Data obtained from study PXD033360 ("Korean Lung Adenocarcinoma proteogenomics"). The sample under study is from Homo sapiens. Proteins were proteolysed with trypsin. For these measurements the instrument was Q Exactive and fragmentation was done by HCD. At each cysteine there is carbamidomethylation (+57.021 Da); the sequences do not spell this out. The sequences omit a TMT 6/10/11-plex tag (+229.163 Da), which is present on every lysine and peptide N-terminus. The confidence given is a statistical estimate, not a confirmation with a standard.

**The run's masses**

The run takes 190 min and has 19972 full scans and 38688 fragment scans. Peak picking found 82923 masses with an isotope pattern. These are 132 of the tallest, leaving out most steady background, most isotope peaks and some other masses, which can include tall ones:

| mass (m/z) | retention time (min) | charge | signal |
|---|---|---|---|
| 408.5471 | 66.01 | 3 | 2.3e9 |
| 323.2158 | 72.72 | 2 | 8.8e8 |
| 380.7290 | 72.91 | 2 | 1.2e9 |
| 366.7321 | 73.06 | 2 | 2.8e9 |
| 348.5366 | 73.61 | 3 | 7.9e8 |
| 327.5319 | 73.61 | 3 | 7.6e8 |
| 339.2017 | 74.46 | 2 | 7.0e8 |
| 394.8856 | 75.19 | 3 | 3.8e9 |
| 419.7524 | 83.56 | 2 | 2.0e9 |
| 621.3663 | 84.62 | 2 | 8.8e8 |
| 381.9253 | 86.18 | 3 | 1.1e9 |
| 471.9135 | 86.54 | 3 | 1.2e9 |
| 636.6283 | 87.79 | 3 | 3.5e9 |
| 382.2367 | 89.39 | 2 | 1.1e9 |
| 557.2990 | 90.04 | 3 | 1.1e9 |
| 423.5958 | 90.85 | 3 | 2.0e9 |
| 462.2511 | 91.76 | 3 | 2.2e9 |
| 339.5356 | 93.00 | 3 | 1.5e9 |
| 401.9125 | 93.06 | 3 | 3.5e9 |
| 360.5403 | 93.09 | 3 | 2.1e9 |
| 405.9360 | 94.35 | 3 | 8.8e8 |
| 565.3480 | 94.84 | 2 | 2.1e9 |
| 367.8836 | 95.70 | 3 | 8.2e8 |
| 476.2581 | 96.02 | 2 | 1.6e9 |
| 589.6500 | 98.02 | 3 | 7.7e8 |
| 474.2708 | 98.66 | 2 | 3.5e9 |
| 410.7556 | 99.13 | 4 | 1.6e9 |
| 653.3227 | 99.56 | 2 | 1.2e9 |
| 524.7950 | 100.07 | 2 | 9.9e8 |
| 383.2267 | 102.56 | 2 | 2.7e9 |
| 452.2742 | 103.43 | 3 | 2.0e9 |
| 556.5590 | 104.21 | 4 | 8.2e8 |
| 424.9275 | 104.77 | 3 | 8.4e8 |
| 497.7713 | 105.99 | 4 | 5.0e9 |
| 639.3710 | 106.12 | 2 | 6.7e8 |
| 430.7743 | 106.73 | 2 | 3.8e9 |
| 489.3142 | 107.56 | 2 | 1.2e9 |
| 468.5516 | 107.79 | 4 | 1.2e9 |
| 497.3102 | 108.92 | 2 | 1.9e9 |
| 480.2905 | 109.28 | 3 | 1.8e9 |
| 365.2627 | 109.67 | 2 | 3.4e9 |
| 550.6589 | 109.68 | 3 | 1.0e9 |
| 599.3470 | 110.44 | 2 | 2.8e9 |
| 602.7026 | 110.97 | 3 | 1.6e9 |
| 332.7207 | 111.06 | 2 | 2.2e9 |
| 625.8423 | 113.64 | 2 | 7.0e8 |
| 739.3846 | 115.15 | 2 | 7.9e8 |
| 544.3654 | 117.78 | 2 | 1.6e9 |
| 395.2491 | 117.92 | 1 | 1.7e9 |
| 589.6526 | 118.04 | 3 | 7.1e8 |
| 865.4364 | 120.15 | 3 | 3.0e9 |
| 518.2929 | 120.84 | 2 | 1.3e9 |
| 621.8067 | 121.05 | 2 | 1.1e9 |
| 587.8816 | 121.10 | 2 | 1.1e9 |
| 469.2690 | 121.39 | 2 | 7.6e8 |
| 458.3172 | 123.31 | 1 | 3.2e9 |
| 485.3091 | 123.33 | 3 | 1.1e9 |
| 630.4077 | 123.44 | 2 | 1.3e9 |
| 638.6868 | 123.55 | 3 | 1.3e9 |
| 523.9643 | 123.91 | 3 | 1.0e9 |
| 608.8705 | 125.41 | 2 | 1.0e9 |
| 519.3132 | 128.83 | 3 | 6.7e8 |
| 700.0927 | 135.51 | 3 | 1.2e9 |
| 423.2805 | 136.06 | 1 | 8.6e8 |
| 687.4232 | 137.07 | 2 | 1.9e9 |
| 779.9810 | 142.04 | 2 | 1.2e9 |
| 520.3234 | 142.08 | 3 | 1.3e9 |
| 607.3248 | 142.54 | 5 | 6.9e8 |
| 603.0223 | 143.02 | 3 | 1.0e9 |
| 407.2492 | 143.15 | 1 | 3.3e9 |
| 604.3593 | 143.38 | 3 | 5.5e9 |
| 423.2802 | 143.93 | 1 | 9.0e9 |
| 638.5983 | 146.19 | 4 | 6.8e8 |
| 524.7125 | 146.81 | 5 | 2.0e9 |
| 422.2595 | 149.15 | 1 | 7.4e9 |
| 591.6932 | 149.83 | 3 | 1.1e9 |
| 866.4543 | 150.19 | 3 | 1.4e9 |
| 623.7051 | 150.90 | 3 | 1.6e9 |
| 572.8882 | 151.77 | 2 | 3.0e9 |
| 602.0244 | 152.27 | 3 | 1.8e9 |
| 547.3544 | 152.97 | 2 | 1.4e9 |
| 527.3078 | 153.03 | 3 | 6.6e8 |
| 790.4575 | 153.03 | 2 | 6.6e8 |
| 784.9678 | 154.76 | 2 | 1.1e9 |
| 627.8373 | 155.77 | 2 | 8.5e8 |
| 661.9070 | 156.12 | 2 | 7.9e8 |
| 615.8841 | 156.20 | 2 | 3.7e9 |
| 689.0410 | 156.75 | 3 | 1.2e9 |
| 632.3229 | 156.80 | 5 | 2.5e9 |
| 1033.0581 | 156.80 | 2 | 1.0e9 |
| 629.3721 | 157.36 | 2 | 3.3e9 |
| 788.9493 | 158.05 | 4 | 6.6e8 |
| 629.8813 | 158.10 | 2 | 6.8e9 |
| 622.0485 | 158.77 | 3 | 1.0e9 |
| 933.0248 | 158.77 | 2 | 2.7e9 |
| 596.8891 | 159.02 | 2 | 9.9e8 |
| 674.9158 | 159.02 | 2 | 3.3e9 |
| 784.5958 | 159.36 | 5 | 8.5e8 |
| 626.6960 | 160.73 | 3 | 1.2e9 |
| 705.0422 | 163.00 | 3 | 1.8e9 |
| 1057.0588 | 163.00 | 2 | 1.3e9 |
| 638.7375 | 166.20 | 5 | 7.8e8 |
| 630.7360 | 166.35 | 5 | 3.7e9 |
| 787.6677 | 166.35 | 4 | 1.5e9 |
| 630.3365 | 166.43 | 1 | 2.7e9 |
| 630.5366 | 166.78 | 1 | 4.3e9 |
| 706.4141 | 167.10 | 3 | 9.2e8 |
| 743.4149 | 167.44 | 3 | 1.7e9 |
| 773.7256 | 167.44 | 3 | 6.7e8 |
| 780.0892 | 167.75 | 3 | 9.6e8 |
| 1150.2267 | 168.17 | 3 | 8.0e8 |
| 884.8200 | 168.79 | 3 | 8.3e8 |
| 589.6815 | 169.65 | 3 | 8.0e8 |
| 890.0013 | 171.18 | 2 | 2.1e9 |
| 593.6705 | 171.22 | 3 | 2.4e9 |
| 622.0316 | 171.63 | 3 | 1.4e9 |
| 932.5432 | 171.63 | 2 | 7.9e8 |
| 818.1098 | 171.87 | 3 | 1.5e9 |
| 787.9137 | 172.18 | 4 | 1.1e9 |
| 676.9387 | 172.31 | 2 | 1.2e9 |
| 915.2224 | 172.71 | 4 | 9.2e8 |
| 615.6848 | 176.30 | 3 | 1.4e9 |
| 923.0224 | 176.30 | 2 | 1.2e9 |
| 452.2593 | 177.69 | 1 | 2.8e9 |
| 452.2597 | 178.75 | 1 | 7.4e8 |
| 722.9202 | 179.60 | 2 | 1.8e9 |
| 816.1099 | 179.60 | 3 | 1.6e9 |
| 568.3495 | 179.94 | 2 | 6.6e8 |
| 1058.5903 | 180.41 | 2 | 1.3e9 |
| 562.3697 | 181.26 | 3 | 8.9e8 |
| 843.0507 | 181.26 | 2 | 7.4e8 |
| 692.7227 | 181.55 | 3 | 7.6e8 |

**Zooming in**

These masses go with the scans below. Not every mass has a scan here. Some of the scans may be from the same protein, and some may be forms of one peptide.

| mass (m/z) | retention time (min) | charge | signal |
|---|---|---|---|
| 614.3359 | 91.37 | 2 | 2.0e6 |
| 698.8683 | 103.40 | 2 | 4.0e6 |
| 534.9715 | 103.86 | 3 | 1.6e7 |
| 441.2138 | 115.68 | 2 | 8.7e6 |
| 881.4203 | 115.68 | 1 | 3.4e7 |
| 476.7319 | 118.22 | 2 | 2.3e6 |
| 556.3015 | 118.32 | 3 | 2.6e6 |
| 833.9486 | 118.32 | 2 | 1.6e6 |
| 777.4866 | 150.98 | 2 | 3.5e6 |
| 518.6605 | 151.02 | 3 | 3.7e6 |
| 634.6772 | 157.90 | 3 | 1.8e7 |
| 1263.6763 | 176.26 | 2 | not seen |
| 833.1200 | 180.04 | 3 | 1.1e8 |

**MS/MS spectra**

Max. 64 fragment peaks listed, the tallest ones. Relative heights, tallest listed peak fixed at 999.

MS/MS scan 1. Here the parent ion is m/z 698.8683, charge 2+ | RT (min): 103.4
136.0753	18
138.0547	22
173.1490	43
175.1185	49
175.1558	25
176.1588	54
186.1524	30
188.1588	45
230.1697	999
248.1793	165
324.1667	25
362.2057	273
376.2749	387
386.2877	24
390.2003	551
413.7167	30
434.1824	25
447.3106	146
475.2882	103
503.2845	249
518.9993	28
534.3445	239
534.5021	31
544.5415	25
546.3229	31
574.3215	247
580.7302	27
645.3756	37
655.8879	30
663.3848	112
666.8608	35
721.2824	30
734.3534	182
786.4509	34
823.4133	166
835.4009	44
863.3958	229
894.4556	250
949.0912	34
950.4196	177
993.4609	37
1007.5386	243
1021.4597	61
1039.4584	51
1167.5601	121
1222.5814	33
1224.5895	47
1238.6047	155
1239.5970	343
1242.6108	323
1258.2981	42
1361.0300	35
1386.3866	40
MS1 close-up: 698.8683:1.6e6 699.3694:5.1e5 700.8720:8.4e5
Leading candidate: CLACESAK
Confidence: 99%
Also possible: n/a
Protein: Nuclear pore complex protein Nup153 (NUP153, P49790)
Peak identities:
136.0753	18	n/a
138.0547	22	n/a
173.1490	43	n/a
175.1185	49	n/a
175.1558	25	n/a
176.1588	54	n/a
186.1524	30	n/a
188.1588	45	n/a
230.1697	999	tag ion
248.1793	165	n/a
324.1667	25	n/a
362.2057	273	a1
376.2749	387	y1
386.2877	24	n/a
390.2003	551	b1
413.7167	30	n/a
434.1824	25	n/a
447.3106	146	y2
475.2882	103	a2
503.2845	249	b2
518.9993	28	n/a
534.3445	239	y3
534.5021	31	n/a
544.5415	25	n/a
546.3229	31	a3
574.3215	247	b3
580.7302	27	n/a
645.3756	37	y4-H2O
655.8879	30	n/a
663.3848	112	y4
666.8608	35	n/a
721.2824	30	n/a
734.3534	182	b4
786.4509	34	n/a
823.4133	166	y5
835.4009	44	a5
863.3958	229	b5
894.4556	250	y6
949.0912	34	n/a
950.4196	177	b6
993.4609	37	n/a
1007.5386	243	y7
1021.4597	61	b7
1039.4584	51	n/a
1167.5601	121	n/a
1222.5814	33	n/a
1224.5895	47	n/a
1238.6047	155	n/a
1239.5970	343	n/a
1242.6108	323	n/a
1258.2981	42	n/a
1361.0300	35	n/a
1386.3866	40	n/a

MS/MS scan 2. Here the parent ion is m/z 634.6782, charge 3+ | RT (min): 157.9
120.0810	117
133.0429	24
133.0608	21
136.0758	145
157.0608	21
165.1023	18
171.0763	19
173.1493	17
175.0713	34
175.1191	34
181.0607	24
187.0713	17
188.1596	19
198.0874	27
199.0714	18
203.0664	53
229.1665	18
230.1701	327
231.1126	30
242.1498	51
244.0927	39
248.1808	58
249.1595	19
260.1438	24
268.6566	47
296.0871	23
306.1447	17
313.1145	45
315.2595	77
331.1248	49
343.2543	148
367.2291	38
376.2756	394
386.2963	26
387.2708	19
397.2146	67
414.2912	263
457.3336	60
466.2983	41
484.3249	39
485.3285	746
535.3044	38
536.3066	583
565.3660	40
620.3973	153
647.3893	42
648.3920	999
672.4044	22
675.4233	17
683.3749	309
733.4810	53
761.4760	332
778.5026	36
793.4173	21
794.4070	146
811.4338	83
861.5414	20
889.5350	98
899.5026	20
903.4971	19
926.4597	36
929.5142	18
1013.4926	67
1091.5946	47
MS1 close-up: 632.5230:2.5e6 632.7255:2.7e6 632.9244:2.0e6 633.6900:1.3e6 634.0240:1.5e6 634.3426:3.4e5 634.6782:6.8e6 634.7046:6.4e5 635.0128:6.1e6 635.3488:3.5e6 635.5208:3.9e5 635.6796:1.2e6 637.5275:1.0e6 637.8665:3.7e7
Leading candidate: IAAYLQSDQFCK
Confidence: 99%
Also possible: n/a
Protein: Glutathione S-transferase Mu 3 (GSTM3, P21266)
Peak identities:
120.0810	117	Imm-F
133.0429	24	Imm-C(cam)
133.0608	21	n/a
136.0758	145	Imm-Y
157.0608	21	n/a
165.1023	18	n/a
171.0763	19	n/a
173.1493	17	n/a
175.0713	34	internal SD-CO
175.1191	34	n/a
181.0607	24	n/a
187.0713	17	n/a
188.1596	19	n/a
198.0874	27	n/a
199.0714	18	n/a
203.0664	53	internal SD
229.1665	18	n/a
230.1701	327	tag ion
231.1126	30	n/a
242.1498	51	internal LQ
244.0927	39	internal DQ
248.1808	58	n/a
249.1595	19	n/a
260.1438	24	y2-NH3^2
268.6566	47	y2^2
296.0871	23	n/a
306.1447	17	internal AAY
313.1145	45	internal QSD-H2O
315.2595	77	a1
331.1248	49	internal QSD
343.2543	148	b1
367.2291	38	n/a
376.2756	394	y1
386.2963	26	a2
387.2708	19	n/a
397.2146	67	n/a
414.2912	263	b2
457.3336	60	a3
466.2983	41	n/a
484.3249	39	n/a
485.3285	746	b3
535.3044	38	n/a
536.3066	583	y2
565.3660	40	n/a
620.3973	153	a4
647.3893	42	n/a
648.3920	999	b4
672.4044	22	n/a
675.4233	17	n/a
683.3749	309	y3
733.4810	53	a5
761.4760	332	b5
778.5026	36	n/a
793.4173	21	y4-H2O
794.4070	146	y4-NH3
811.4338	83	y4
861.5414	20	a6
889.5350	98	b6
899.5026	20	n/a
903.4971	19	n/a
926.4597	36	y5
929.5142	18	n/a
1013.4926	67	y6
1091.5946	47	b8

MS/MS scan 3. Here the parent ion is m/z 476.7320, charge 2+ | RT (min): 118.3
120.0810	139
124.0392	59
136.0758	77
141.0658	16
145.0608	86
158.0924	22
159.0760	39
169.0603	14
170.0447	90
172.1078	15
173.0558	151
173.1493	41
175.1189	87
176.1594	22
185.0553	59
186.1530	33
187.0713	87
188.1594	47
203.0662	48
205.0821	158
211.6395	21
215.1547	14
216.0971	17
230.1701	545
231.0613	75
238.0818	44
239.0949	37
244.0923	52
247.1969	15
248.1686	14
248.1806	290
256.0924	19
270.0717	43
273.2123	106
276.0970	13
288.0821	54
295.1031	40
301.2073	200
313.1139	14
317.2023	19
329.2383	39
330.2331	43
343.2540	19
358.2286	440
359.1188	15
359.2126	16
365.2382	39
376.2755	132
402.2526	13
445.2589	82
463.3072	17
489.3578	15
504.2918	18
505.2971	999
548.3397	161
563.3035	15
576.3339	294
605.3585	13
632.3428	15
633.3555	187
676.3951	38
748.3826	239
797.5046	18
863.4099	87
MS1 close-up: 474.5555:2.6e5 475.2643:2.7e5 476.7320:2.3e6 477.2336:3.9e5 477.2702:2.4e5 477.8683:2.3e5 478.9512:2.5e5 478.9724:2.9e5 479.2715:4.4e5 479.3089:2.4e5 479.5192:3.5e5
Leading candidate: AGFAGDDA
Confidence: 99%
Also possible: n/a
Protein: Actin, cytoplasmic 1 (ACTB, P60709) (or a close relative)
Peak identities:
120.0810	139	Imm-F
124.0392	59	n/a
136.0758	77	n/a
141.0658	16	n/a
145.0608	86	internal GD-CO
158.0924	22	n/a
159.0760	39	n/a
169.0603	14	n/a
170.0447	90	n/a
172.1078	15	n/a
173.0558	151	internal GD
173.1493	41	n/a
175.1189	87	n/a
176.1594	22	n/a
185.0553	59	n/a
186.1530	33	n/a
187.0713	87	y2-H2O
188.1594	47	n/a
203.0662	48	internal DD-CO
205.0821	158	y2
211.6395	21	n/a
215.1547	14	n/a
216.0971	17	n/a
230.1701	545	tag ion
231.0613	75	internal DD
238.0818	44	n/a
239.0949	37	n/a
244.0923	52	internal AGD
247.1969	15	n/a
248.1686	14	n/a
248.1806	290	n/a
256.0924	19	n/a
270.0717	43	n/a
273.2123	106	a1
276.0970	13	n/a
288.0821	54	internal GDD
295.1031	40	n/a
301.2073	200	b1
313.1139	14	n/a
317.2023	19	n/a
329.2383	39	n/a
330.2331	43	a2
343.2540	19	n/a
358.2286	440	b2
359.1188	15	y4-H2O
359.2126	16	n/a
365.2382	39	n/a
376.2755	132	n/a
402.2526	13	n/a
445.2589	82	n/a
463.3072	17	n/a
489.3578	15	n/a
504.2918	18	n/a
505.2971	999	b3
548.3397	161	a4
563.3035	15	n/a
576.3339	294	b4
605.3585	13	a5
632.3428	15	n/a
633.3555	187	b5
676.3951	38	n/a
748.3826	239	b6
797.5046	18	n/a
863.4099	87	b7

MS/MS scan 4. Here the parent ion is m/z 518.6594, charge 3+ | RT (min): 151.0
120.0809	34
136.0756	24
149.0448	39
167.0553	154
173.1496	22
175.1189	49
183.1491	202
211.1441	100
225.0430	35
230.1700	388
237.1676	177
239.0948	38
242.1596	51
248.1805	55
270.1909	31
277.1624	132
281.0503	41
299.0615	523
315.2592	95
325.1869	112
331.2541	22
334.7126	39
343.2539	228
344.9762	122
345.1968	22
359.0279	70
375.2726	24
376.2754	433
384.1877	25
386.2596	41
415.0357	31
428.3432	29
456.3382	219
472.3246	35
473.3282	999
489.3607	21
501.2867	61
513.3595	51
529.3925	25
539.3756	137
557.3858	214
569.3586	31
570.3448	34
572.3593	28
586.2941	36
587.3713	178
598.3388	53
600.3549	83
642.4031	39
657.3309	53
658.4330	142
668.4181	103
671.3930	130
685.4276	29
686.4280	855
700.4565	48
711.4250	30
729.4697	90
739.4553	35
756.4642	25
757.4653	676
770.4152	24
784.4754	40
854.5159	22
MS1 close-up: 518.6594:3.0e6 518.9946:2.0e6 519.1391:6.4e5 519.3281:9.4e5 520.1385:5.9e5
Leading candidate: LLTEAPLNPK
Confidence: 99%
Also possible: n/a
Protein: Actin, cytoplasmic 1 (ACTB, P60709) (or a close relative)
Peak identities:
120.0809	34	n/a
136.0756	24	n/a
149.0448	39	n/a
167.0553	154	n/a
173.1496	22	n/a
175.1189	49	n/a
183.1491	202	internal PL-CO
211.1441	100	internal PL
225.0430	35	n/a
230.1700	388	tag ion
237.1676	177	y2^2
239.0948	38	n/a
242.1596	51	n/a
248.1805	55	n/a
270.1909	31	n/a
277.1624	132	n/a
281.0503	41	n/a
299.0615	523	n/a
315.2592	95	a1
325.1869	112	internal PLN
331.2541	22	n/a
334.7126	39	n/a
343.2539	228	b1
344.9762	122	n/a
345.1968	22	n/a
359.0279	70	n/a
375.2726	24	n/a
376.2754	433	y1
384.1877	25	n/a
386.2596	41	n/a
415.0357	31	n/a
428.3432	29	a2
456.3382	219	b2
472.3246	35	n/a
473.3282	999	y2
489.3607	21	n/a
501.2867	61	n/a
513.3595	51	n/a
529.3925	25	a3
539.3756	137	b3-H2O
557.3858	214	b3
569.3586	31	y3-H2O
570.3448	34	y3-NH3
572.3593	28	n/a
586.2941	36	n/a
587.3713	178	y3
598.3388	53	n/a
600.3549	83	n/a
642.4031	39	n/a
657.3309	53	n/a
658.4330	142	a4
668.4181	103	b4-H2O
671.3930	130	n/a
685.4276	29	n/a
686.4280	855	b4
700.4565	48	y4
711.4250	30	n/a
729.4697	90	a5
739.4553	35	b5-H2O
756.4642	25	n/a
757.4653	676	b5
770.4152	24	n/a
784.4754	40	n/a
854.5159	22	b6

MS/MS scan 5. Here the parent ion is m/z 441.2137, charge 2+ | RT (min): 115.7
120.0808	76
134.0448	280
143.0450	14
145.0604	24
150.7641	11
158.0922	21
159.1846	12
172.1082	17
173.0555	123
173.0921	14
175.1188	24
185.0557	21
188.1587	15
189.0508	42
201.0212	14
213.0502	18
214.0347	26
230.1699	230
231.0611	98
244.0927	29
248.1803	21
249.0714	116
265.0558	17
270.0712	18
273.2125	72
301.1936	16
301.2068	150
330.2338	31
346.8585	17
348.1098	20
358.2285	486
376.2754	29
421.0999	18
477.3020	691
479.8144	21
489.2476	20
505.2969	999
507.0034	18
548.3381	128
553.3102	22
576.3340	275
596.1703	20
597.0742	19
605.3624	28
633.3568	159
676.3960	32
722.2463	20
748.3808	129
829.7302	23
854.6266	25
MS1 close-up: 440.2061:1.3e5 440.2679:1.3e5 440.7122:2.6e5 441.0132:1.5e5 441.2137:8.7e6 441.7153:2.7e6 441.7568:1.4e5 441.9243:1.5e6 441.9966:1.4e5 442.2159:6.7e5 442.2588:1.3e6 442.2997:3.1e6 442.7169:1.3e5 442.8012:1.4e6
Compared with scan 3, this peptide measures about 71.04 Da lighter. The peaks in common include scan 3's b1, b2, b3, b4, b5 and b6. Shifted by that mass: scan 3's y2 to 134.04 (y1 here).
Leading candidate: AGFAGDD
Confidence: 98%
Also possible: n/a
Protein: Actin, cytoplasmic 1 (ACTB, P60709) (or a close relative)
Peak identities:
120.0808	76	Imm-F
134.0448	280	y1
143.0450	14	n/a
145.0604	24	internal GD-CO
150.7641	11	n/a
158.0922	21	n/a
159.1846	12	n/a
172.1082	17	n/a
173.0555	123	internal GD
173.0921	14	n/a
175.1188	24	n/a
185.0557	21	n/a
188.1587	15	n/a
189.0508	42	n/a
201.0212	14	n/a
213.0502	18	n/a
214.0347	26	n/a
230.1699	230	tag ion
231.0611	98	y2-H2O
244.0927	29	internal AGD
248.1803	21	n/a
249.0714	116	y2
265.0558	17	n/a
270.0712	18	n/a
273.2125	72	a1
301.1936	16	n/a
301.2068	150	b1
330.2338	31	a2
346.8585	17	n/a
348.1098	20	n/a
358.2285	486	b2
376.2754	29	n/a
421.0999	18	n/a
477.3020	691	a3
479.8144	21	n/a
489.2476	20	n/a
505.2969	999	b3
507.0034	18	n/a
548.3381	128	a4
553.3102	22	n/a
576.3340	275	b4
596.1703	20	n/a
597.0742	19	n/a
605.3624	28	a5
633.3568	159	b5
676.3960	32	n/a
722.2463	20	n/a
748.3808	129	b6
829.7302	23	n/a
854.6266	25	n/a

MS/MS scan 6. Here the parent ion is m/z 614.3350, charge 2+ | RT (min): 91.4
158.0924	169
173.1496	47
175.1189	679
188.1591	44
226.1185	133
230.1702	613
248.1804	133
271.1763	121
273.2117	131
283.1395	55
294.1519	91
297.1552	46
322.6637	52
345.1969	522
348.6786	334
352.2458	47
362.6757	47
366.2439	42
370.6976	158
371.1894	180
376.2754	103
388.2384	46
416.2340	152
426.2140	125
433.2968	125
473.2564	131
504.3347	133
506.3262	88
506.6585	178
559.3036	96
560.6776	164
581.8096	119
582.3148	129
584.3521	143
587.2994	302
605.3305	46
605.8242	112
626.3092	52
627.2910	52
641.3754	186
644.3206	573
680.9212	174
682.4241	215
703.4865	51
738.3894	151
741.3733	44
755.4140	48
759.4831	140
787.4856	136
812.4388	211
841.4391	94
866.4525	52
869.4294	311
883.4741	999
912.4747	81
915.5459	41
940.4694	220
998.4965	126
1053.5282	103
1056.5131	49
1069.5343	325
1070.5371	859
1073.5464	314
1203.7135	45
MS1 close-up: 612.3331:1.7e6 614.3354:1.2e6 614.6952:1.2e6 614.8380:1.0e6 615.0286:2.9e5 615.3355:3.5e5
Leading candidate: DAGNGPQALR
Confidence: 99%
Also possible: n/a
Protein: SH3 domain and tetratricopeptide repeat-containing protein 1 (SH3TC1, Q8TE82)
Peak identities:
158.0924	169	y1-NH3
173.1496	47	n/a
175.1189	679	y1
188.1591	44	n/a
226.1185	133	internal PQ
230.1702	613	tag ion
248.1804	133	n/a
271.1763	121	y2-NH3
273.2117	131	n/a
283.1395	55	internal GPQ
294.1519	91	n/a
297.1552	46	internal PQA
322.6637	52	n/a
345.1969	522	b1
348.6786	334	n/a
352.2458	47	n/a
362.6757	47	n/a
366.2439	42	n/a
370.6976	158	n/a
371.1894	180	n/a
376.2754	103	n/a
388.2384	46	a2
416.2340	152	b2
426.2140	125	n/a
433.2968	125	n/a
473.2564	131	b3
504.3347	133	n/a
506.3262	88	n/a
506.6585	178	n/a
559.3036	96	a4
560.6776	164	n/a
581.8096	119	n/a
582.3148	129	n/a
584.3521	143	y5
587.2994	302	b4
605.3305	46	prec-H2O^2
605.8242	112	prec-NH3^2
626.3092	52	b5-H2O
627.2910	52	b5-NH3
641.3754	186	y6
644.3206	573	b5
680.9212	174	n/a
682.4241	215	n/a
703.4865	51	n/a
738.3894	151	y7-NH3
741.3733	44	b6
755.4140	48	y7
759.4831	140	n/a
787.4856	136	n/a
812.4388	211	y8
841.4391	94	a7
866.4525	52	y9-NH3
869.4294	311	b7
883.4741	999	y9
912.4747	81	a8
915.5459	41	n/a
940.4694	220	b8
998.4965	126	n/a
1053.5282	103	n/a
1056.5131	49	n/a
1069.5343	325	n/a
1070.5371	859	n/a
1073.5464	314	n/a
1203.7135	45	n/a

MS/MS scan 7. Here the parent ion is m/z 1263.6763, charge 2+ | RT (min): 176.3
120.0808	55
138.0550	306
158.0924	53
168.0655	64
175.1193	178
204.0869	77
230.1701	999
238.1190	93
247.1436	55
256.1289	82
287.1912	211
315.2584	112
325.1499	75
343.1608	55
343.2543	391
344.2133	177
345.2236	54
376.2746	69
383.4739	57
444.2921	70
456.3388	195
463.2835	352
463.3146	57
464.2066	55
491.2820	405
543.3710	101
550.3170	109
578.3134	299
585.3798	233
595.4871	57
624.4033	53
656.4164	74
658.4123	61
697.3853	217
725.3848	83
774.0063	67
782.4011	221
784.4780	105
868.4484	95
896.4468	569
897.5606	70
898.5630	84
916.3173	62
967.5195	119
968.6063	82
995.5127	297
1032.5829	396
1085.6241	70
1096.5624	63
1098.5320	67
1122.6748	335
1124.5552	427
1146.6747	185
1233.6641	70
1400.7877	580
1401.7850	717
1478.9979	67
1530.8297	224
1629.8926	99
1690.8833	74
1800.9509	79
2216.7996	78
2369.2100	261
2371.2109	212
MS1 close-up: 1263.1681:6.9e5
Leading candidate: GGFSFGNVEPASLPSASVFVLGR picked at isotope +2
Confidence: 99%
Also possible: n/a
Protein: Nuclear pore complex protein Nup153 (NUP153, P49790)
Peak identities:
120.0808	55	Imm-F
138.0550	306	n/a
158.0924	53	y1-NH3
168.0655	64	n/a
175.1193	178	y1
204.0869	77	n/a
230.1701	999	tag ion
238.1190	93	internal PAS-H2O
247.1436	55	n/a
256.1289	82	internal PAS
287.1912	211	b1
315.2584	112	n/a
325.1499	75	internal NVE-H2O
343.1608	55	internal NVE
343.2543	391	n/a
344.2133	177	b2
345.2236	54	y3
376.2746	69	n/a
383.4739	57	n/a
444.2921	70	y4
456.3388	195	n/a
463.2835	352	a3
463.3146	57	n/a
464.2066	55	n/a
491.2820	405	b3
543.3710	101	n/a
550.3170	109	a4
578.3134	299	b4
585.3798	233	n/a
595.4871	57	n/a
624.4033	53	n/a
656.4164	74	n/a
658.4123	61	n/a
697.3853	217	a5
725.3848	83	b5
774.0063	67	n/a
782.4011	221	b6
784.4780	105	n/a
868.4484	95	a7
896.4468	569	b7
897.5606	70	n/a
898.5630	84	n/a
916.3173	62	n/a
967.5195	119	a8
968.6063	82	n/a
995.5127	297	b8
1032.5829	396	y10
1085.6241	70	n/a
1096.5624	63	a9
1098.5320	67	n/a
1122.6748	335	n/a
1124.5552	427	b9
1146.6747	185	n/a
1233.6641	70	n/a
1400.7877	580	y14
1401.7850	717	y14 iso1
1478.9979	67	n/a
1530.8297	224	n/a
1629.8926	99	n/a
1690.8833	74	n/a
1800.9509	79	n/a
2216.7996	78	n/a
2369.2100	261	n/a
2371.2109	212	n/a

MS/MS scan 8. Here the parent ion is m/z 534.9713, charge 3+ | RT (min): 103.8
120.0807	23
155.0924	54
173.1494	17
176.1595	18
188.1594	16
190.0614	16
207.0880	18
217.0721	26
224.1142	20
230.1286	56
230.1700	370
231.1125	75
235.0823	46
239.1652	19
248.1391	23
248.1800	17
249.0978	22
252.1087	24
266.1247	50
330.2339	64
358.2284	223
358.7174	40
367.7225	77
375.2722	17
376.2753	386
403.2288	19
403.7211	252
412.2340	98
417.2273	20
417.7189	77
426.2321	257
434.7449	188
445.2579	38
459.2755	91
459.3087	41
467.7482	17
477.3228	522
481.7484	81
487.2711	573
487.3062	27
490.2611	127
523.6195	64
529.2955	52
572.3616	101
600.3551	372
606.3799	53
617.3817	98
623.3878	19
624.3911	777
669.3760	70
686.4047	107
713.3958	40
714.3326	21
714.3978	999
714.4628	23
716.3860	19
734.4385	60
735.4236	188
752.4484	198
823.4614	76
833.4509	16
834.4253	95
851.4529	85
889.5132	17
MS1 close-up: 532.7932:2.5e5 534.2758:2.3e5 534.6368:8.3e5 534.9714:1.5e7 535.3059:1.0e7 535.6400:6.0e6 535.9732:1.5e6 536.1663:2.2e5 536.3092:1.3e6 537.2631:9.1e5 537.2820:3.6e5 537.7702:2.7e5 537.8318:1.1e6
Leading candidate: QELNHQFTK
Confidence: 99%
Also possible: n/a
Protein: E3 ubiquitin-protein ligase DTX3L (DTX3L, Q8TDB6)
Peak identities:
120.0807	23	Imm-F
155.0924	54	n/a
173.1494	17	n/a
176.1595	18	n/a
188.1594	16	n/a
190.0614	16	n/a
207.0880	18	n/a
217.0721	26	n/a
224.1142	20	internal NH-CO
230.1286	56	n/a
230.1700	370	tag ion
231.1125	75	n/a
235.0823	46	n/a
239.1652	19	y2^2
248.1391	23	n/a
248.1800	17	n/a
249.0978	22	n/a
252.1087	24	internal NH
266.1247	50	internal HQ
330.2339	64	a1
358.2284	223	b1
358.7174	40	n/a
367.7225	77	y4-H2O^2
375.2722	17	n/a
376.2753	386	y1
403.2288	19	n/a
403.7211	252	n/a
412.2340	98	n/a
417.2273	20	b5-H2O^2
417.7189	77	b5-NH3^2
426.2321	257	b5^2
434.7449	188	n/a
445.2579	38	y5^2
459.2755	91	a2
459.3087	41	y2-H2O
467.7482	17	n/a
477.3228	522	y2
481.7484	81	b6-NH3^2
487.2711	573	b2
487.3062	27	n/a
490.2611	127	b6^2
523.6195	64	n/a
529.2955	52	prec-NH3^3
572.3616	101	a3
600.3551	372	b3
606.3799	53	y3-H2O
617.3817	98	n/a
623.3878	19	n/a
624.3911	777	y3
669.3760	70	n/a
686.4047	107	a4
713.3958	40	n/a
714.3326	21	n/a
714.3978	999	b4
714.4628	23	n/a
716.3860	19	n/a
734.4385	60	y4-H2O
735.4236	188	y4-NH3
752.4484	198	y4
823.4614	76	a5
833.4509	16	b5-H2O
834.4253	95	b5-NH3
851.4529	85	b5
889.5132	17	y5

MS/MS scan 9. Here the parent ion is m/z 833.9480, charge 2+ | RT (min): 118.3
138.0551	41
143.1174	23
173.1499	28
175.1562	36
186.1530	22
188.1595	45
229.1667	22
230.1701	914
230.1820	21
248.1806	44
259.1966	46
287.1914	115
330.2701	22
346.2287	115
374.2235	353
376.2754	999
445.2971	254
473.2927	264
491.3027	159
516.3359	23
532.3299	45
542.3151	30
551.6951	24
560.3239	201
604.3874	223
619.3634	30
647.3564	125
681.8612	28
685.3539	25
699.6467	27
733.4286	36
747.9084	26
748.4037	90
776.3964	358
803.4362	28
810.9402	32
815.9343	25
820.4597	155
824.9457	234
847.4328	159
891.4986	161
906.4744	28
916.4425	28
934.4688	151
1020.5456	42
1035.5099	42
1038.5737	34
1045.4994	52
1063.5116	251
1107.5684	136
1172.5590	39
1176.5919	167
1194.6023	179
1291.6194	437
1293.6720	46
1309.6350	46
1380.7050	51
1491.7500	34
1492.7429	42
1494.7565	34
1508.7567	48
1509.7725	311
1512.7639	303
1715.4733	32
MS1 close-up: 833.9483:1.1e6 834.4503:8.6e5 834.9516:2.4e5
Leading candidate: GSVSSEASELDK
Confidence: 99%
Also possible: n/a
Protein: E3 ubiquitin-protein ligase DTX3L (DTX3L, Q8TDB6)
Peak identities:
138.0551	41	n/a
143.1174	23	n/a
173.1499	28	n/a
175.1562	36	n/a
186.1530	22	n/a
188.1595	45	n/a
229.1667	22	n/a
230.1701	914	tag ion
230.1820	21	n/a
248.1806	44	n/a
259.1966	46	a1
287.1914	115	b1
330.2701	22	n/a
346.2287	115	a2
374.2235	353	b2
376.2754	999	y1
445.2971	254	a3
473.2927	264	b3
491.3027	159	y2
516.3359	23	n/a
532.3299	45	a4
542.3151	30	b4-H2O
551.6951	24	n/a
560.3239	201	b4
604.3874	223	y3
619.3634	30	a5
647.3564	125	b5
681.8612	28	n/a
685.3539	25	n/a
699.6467	27	n/a
733.4286	36	y4
747.9084	26	n/a
748.4037	90	a6
776.3964	358	b6
803.4362	28	y5-NH3
810.9402	32	n/a
815.9343	25	n/a
820.4597	155	y5
824.9457	234	prec-H2O^2
847.4328	159	b7
891.4986	161	y6
906.4744	28	a8
916.4425	28	n/a
934.4688	151	b8
1020.5456	42	y7
1035.5099	42	a9
1038.5737	34	n/a
1045.4994	52	b9-H2O
1063.5116	251	b9
1107.5684	136	y8
1172.5590	39	n/a
1176.5919	167	b10
1194.6023	179	y9
1291.6194	437	b11
1293.6720	46	y10
1309.6350	46	n/a
1380.7050	51	y11
1491.7500	34	n/a
1492.7429	42	n/a
1494.7565	34	n/a
1508.7567	48	n/a
1509.7725	311	n/a
1512.7639	303	n/a
1715.4733	32	n/a

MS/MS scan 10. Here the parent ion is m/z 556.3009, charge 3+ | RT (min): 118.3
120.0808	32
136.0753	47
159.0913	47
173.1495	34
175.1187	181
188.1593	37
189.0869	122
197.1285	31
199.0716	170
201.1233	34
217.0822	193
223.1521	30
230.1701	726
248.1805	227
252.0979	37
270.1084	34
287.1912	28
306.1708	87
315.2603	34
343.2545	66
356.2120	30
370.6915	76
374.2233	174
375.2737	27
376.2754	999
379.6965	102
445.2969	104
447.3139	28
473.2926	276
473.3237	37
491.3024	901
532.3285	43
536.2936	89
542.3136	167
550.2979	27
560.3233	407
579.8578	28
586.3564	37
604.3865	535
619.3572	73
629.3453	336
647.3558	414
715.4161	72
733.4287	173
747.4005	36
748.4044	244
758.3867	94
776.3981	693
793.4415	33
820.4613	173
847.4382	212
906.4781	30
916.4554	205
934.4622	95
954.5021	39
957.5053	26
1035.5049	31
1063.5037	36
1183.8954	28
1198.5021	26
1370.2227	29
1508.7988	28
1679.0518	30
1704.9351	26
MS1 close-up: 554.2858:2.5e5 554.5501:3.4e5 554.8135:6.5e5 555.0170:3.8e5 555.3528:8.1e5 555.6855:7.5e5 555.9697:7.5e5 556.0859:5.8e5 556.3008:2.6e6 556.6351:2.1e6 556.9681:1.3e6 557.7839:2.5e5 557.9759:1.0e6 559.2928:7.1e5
Same neutral mass as scan 9, in a different charge state and at about the same time. Shared peaks include scan 9's b7, b8, b9, y1, y2, y3, y4 and y5.
Leading candidate: GSVSSEASELDK
Confidence: 99%
Also possible: n/a
Protein: E3 ubiquitin-protein ligase DTX3L (DTX3L, Q8TDB6)
Peak identities:
120.0808	32	n/a
136.0753	47	n/a
159.0913	47	n/a
173.1495	34	n/a
175.1187	181	n/a
188.1593	37	n/a
189.0869	122	internal SE-CO
197.1285	31	n/a
199.0716	170	internal SE-H2O
201.1233	34	n/a
217.0822	193	internal SE
223.1521	30	n/a
230.1701	726	tag ion
248.1805	227	n/a
252.0979	37	n/a
270.1084	34	n/a
287.1912	28	b1
306.1708	87	n/a
315.2603	34	n/a
343.2545	66	n/a
356.2120	30	b2-H2O
370.6915	76	n/a
374.2233	174	b2
375.2737	27	n/a
376.2754	999	y1
379.6965	102	n/a
445.2969	104	a3
447.3139	28	n/a
473.2926	276	b3
473.3237	37	n/a
491.3024	901	y2
532.3285	43	a4
536.2936	89	n/a
542.3136	167	b4-H2O
550.2979	27	prec-H2O^3
560.3233	407	b4
579.8578	28	n/a
586.3564	37	n/a
604.3865	535	y3
619.3572	73	a5
629.3453	336	b5-H2O
647.3558	414	b5
715.4161	72	y4-H2O
733.4287	173	y4
747.4005	36	n/a
748.4044	244	a6
758.3867	94	b6-H2O
776.3981	693	b6
793.4415	33	n/a
820.4613	173	y5
847.4382	212	b7
906.4781	30	a8
916.4554	205	b8-H2O
934.4622	95	b8
954.5021	39	n/a
957.5053	26	n/a
1035.5049	31	n/a
1063.5037	36	b9
1183.8954	28	n/a
1198.5021	26	n/a
1370.2227	29	n/a
1508.7988	28	n/a
1679.0518	30	n/a
1704.9351	26	n/a

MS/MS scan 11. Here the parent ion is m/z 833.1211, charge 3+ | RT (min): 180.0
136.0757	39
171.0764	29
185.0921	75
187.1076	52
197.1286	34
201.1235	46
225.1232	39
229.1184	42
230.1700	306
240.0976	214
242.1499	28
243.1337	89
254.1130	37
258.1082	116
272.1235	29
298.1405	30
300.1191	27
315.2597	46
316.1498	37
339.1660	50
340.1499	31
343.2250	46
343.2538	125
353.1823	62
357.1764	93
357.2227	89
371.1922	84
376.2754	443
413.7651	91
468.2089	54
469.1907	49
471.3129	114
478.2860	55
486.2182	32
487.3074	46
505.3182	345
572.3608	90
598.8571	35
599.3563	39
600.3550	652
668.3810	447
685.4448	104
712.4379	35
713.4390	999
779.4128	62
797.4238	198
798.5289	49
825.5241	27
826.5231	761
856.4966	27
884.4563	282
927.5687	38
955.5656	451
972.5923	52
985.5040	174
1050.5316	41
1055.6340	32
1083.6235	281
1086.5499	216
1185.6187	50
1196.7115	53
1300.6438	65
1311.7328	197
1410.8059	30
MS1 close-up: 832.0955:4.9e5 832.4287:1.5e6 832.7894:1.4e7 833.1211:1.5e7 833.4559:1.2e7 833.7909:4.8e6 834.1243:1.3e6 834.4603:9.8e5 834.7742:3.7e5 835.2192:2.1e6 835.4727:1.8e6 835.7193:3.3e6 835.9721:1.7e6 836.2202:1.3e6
Leading candidate: unknown

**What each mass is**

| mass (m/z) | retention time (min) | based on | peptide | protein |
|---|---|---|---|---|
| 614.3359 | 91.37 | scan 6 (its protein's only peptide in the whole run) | DAGNGPQALR | SH3TC1 (rests on one peptide) |
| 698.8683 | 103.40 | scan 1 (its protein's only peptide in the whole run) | CLACESAK | NUP153 (rests on one peptide) |
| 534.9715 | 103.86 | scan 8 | QELNHQFTK | DTX3L |
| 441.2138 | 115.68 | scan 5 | AGFAGDD | ACTB (or a close relative) |
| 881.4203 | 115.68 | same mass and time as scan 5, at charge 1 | AGFAGDD | ACTB (or a close relative) |
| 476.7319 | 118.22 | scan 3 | AGFAGDDA | ACTB (or a close relative) |
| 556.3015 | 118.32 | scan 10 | GSVSSEASELDK | DTX3L |
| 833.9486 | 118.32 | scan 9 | GSVSSEASELDK | DTX3L |
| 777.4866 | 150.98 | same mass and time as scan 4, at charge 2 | LLTEAPLNPK | ACTB (or a close relative) |
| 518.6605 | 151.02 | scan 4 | LLTEAPLNPK | ACTB (or a close relative) |
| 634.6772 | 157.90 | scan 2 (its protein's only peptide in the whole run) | IAAYLQSDQFCK | GSTM3 (rests on one peptide) |
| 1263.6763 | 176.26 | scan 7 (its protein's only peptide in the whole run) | GGFSFGNVEPASLPSASVFVLGR picked at isotope +2 | NUP153 (rests on one peptide) |
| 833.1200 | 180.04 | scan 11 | no label | - |

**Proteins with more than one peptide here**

- Scans 1 and 7: 2 peptides of Nuclear pore complex protein Nup153 (NUP153, P49790). These scans cover residues 871-878 and 1080-1102 of its 1475 residues.
- Scans 3, 4 and 5: 3 peptides of Actin, cytoplasmic 1 (ACTB, P60709). These scans cover residues 19-26 and 104-113 of its 375 residues. Each could also come from a close relative.
- Scans 8, 9 and 10: 2 peptides of E3 ubiquitin-protein ligase DTX3L (DTX3L, Q8TDB6). These scans cover residues 323-331 and 544-555 of its 740 residues.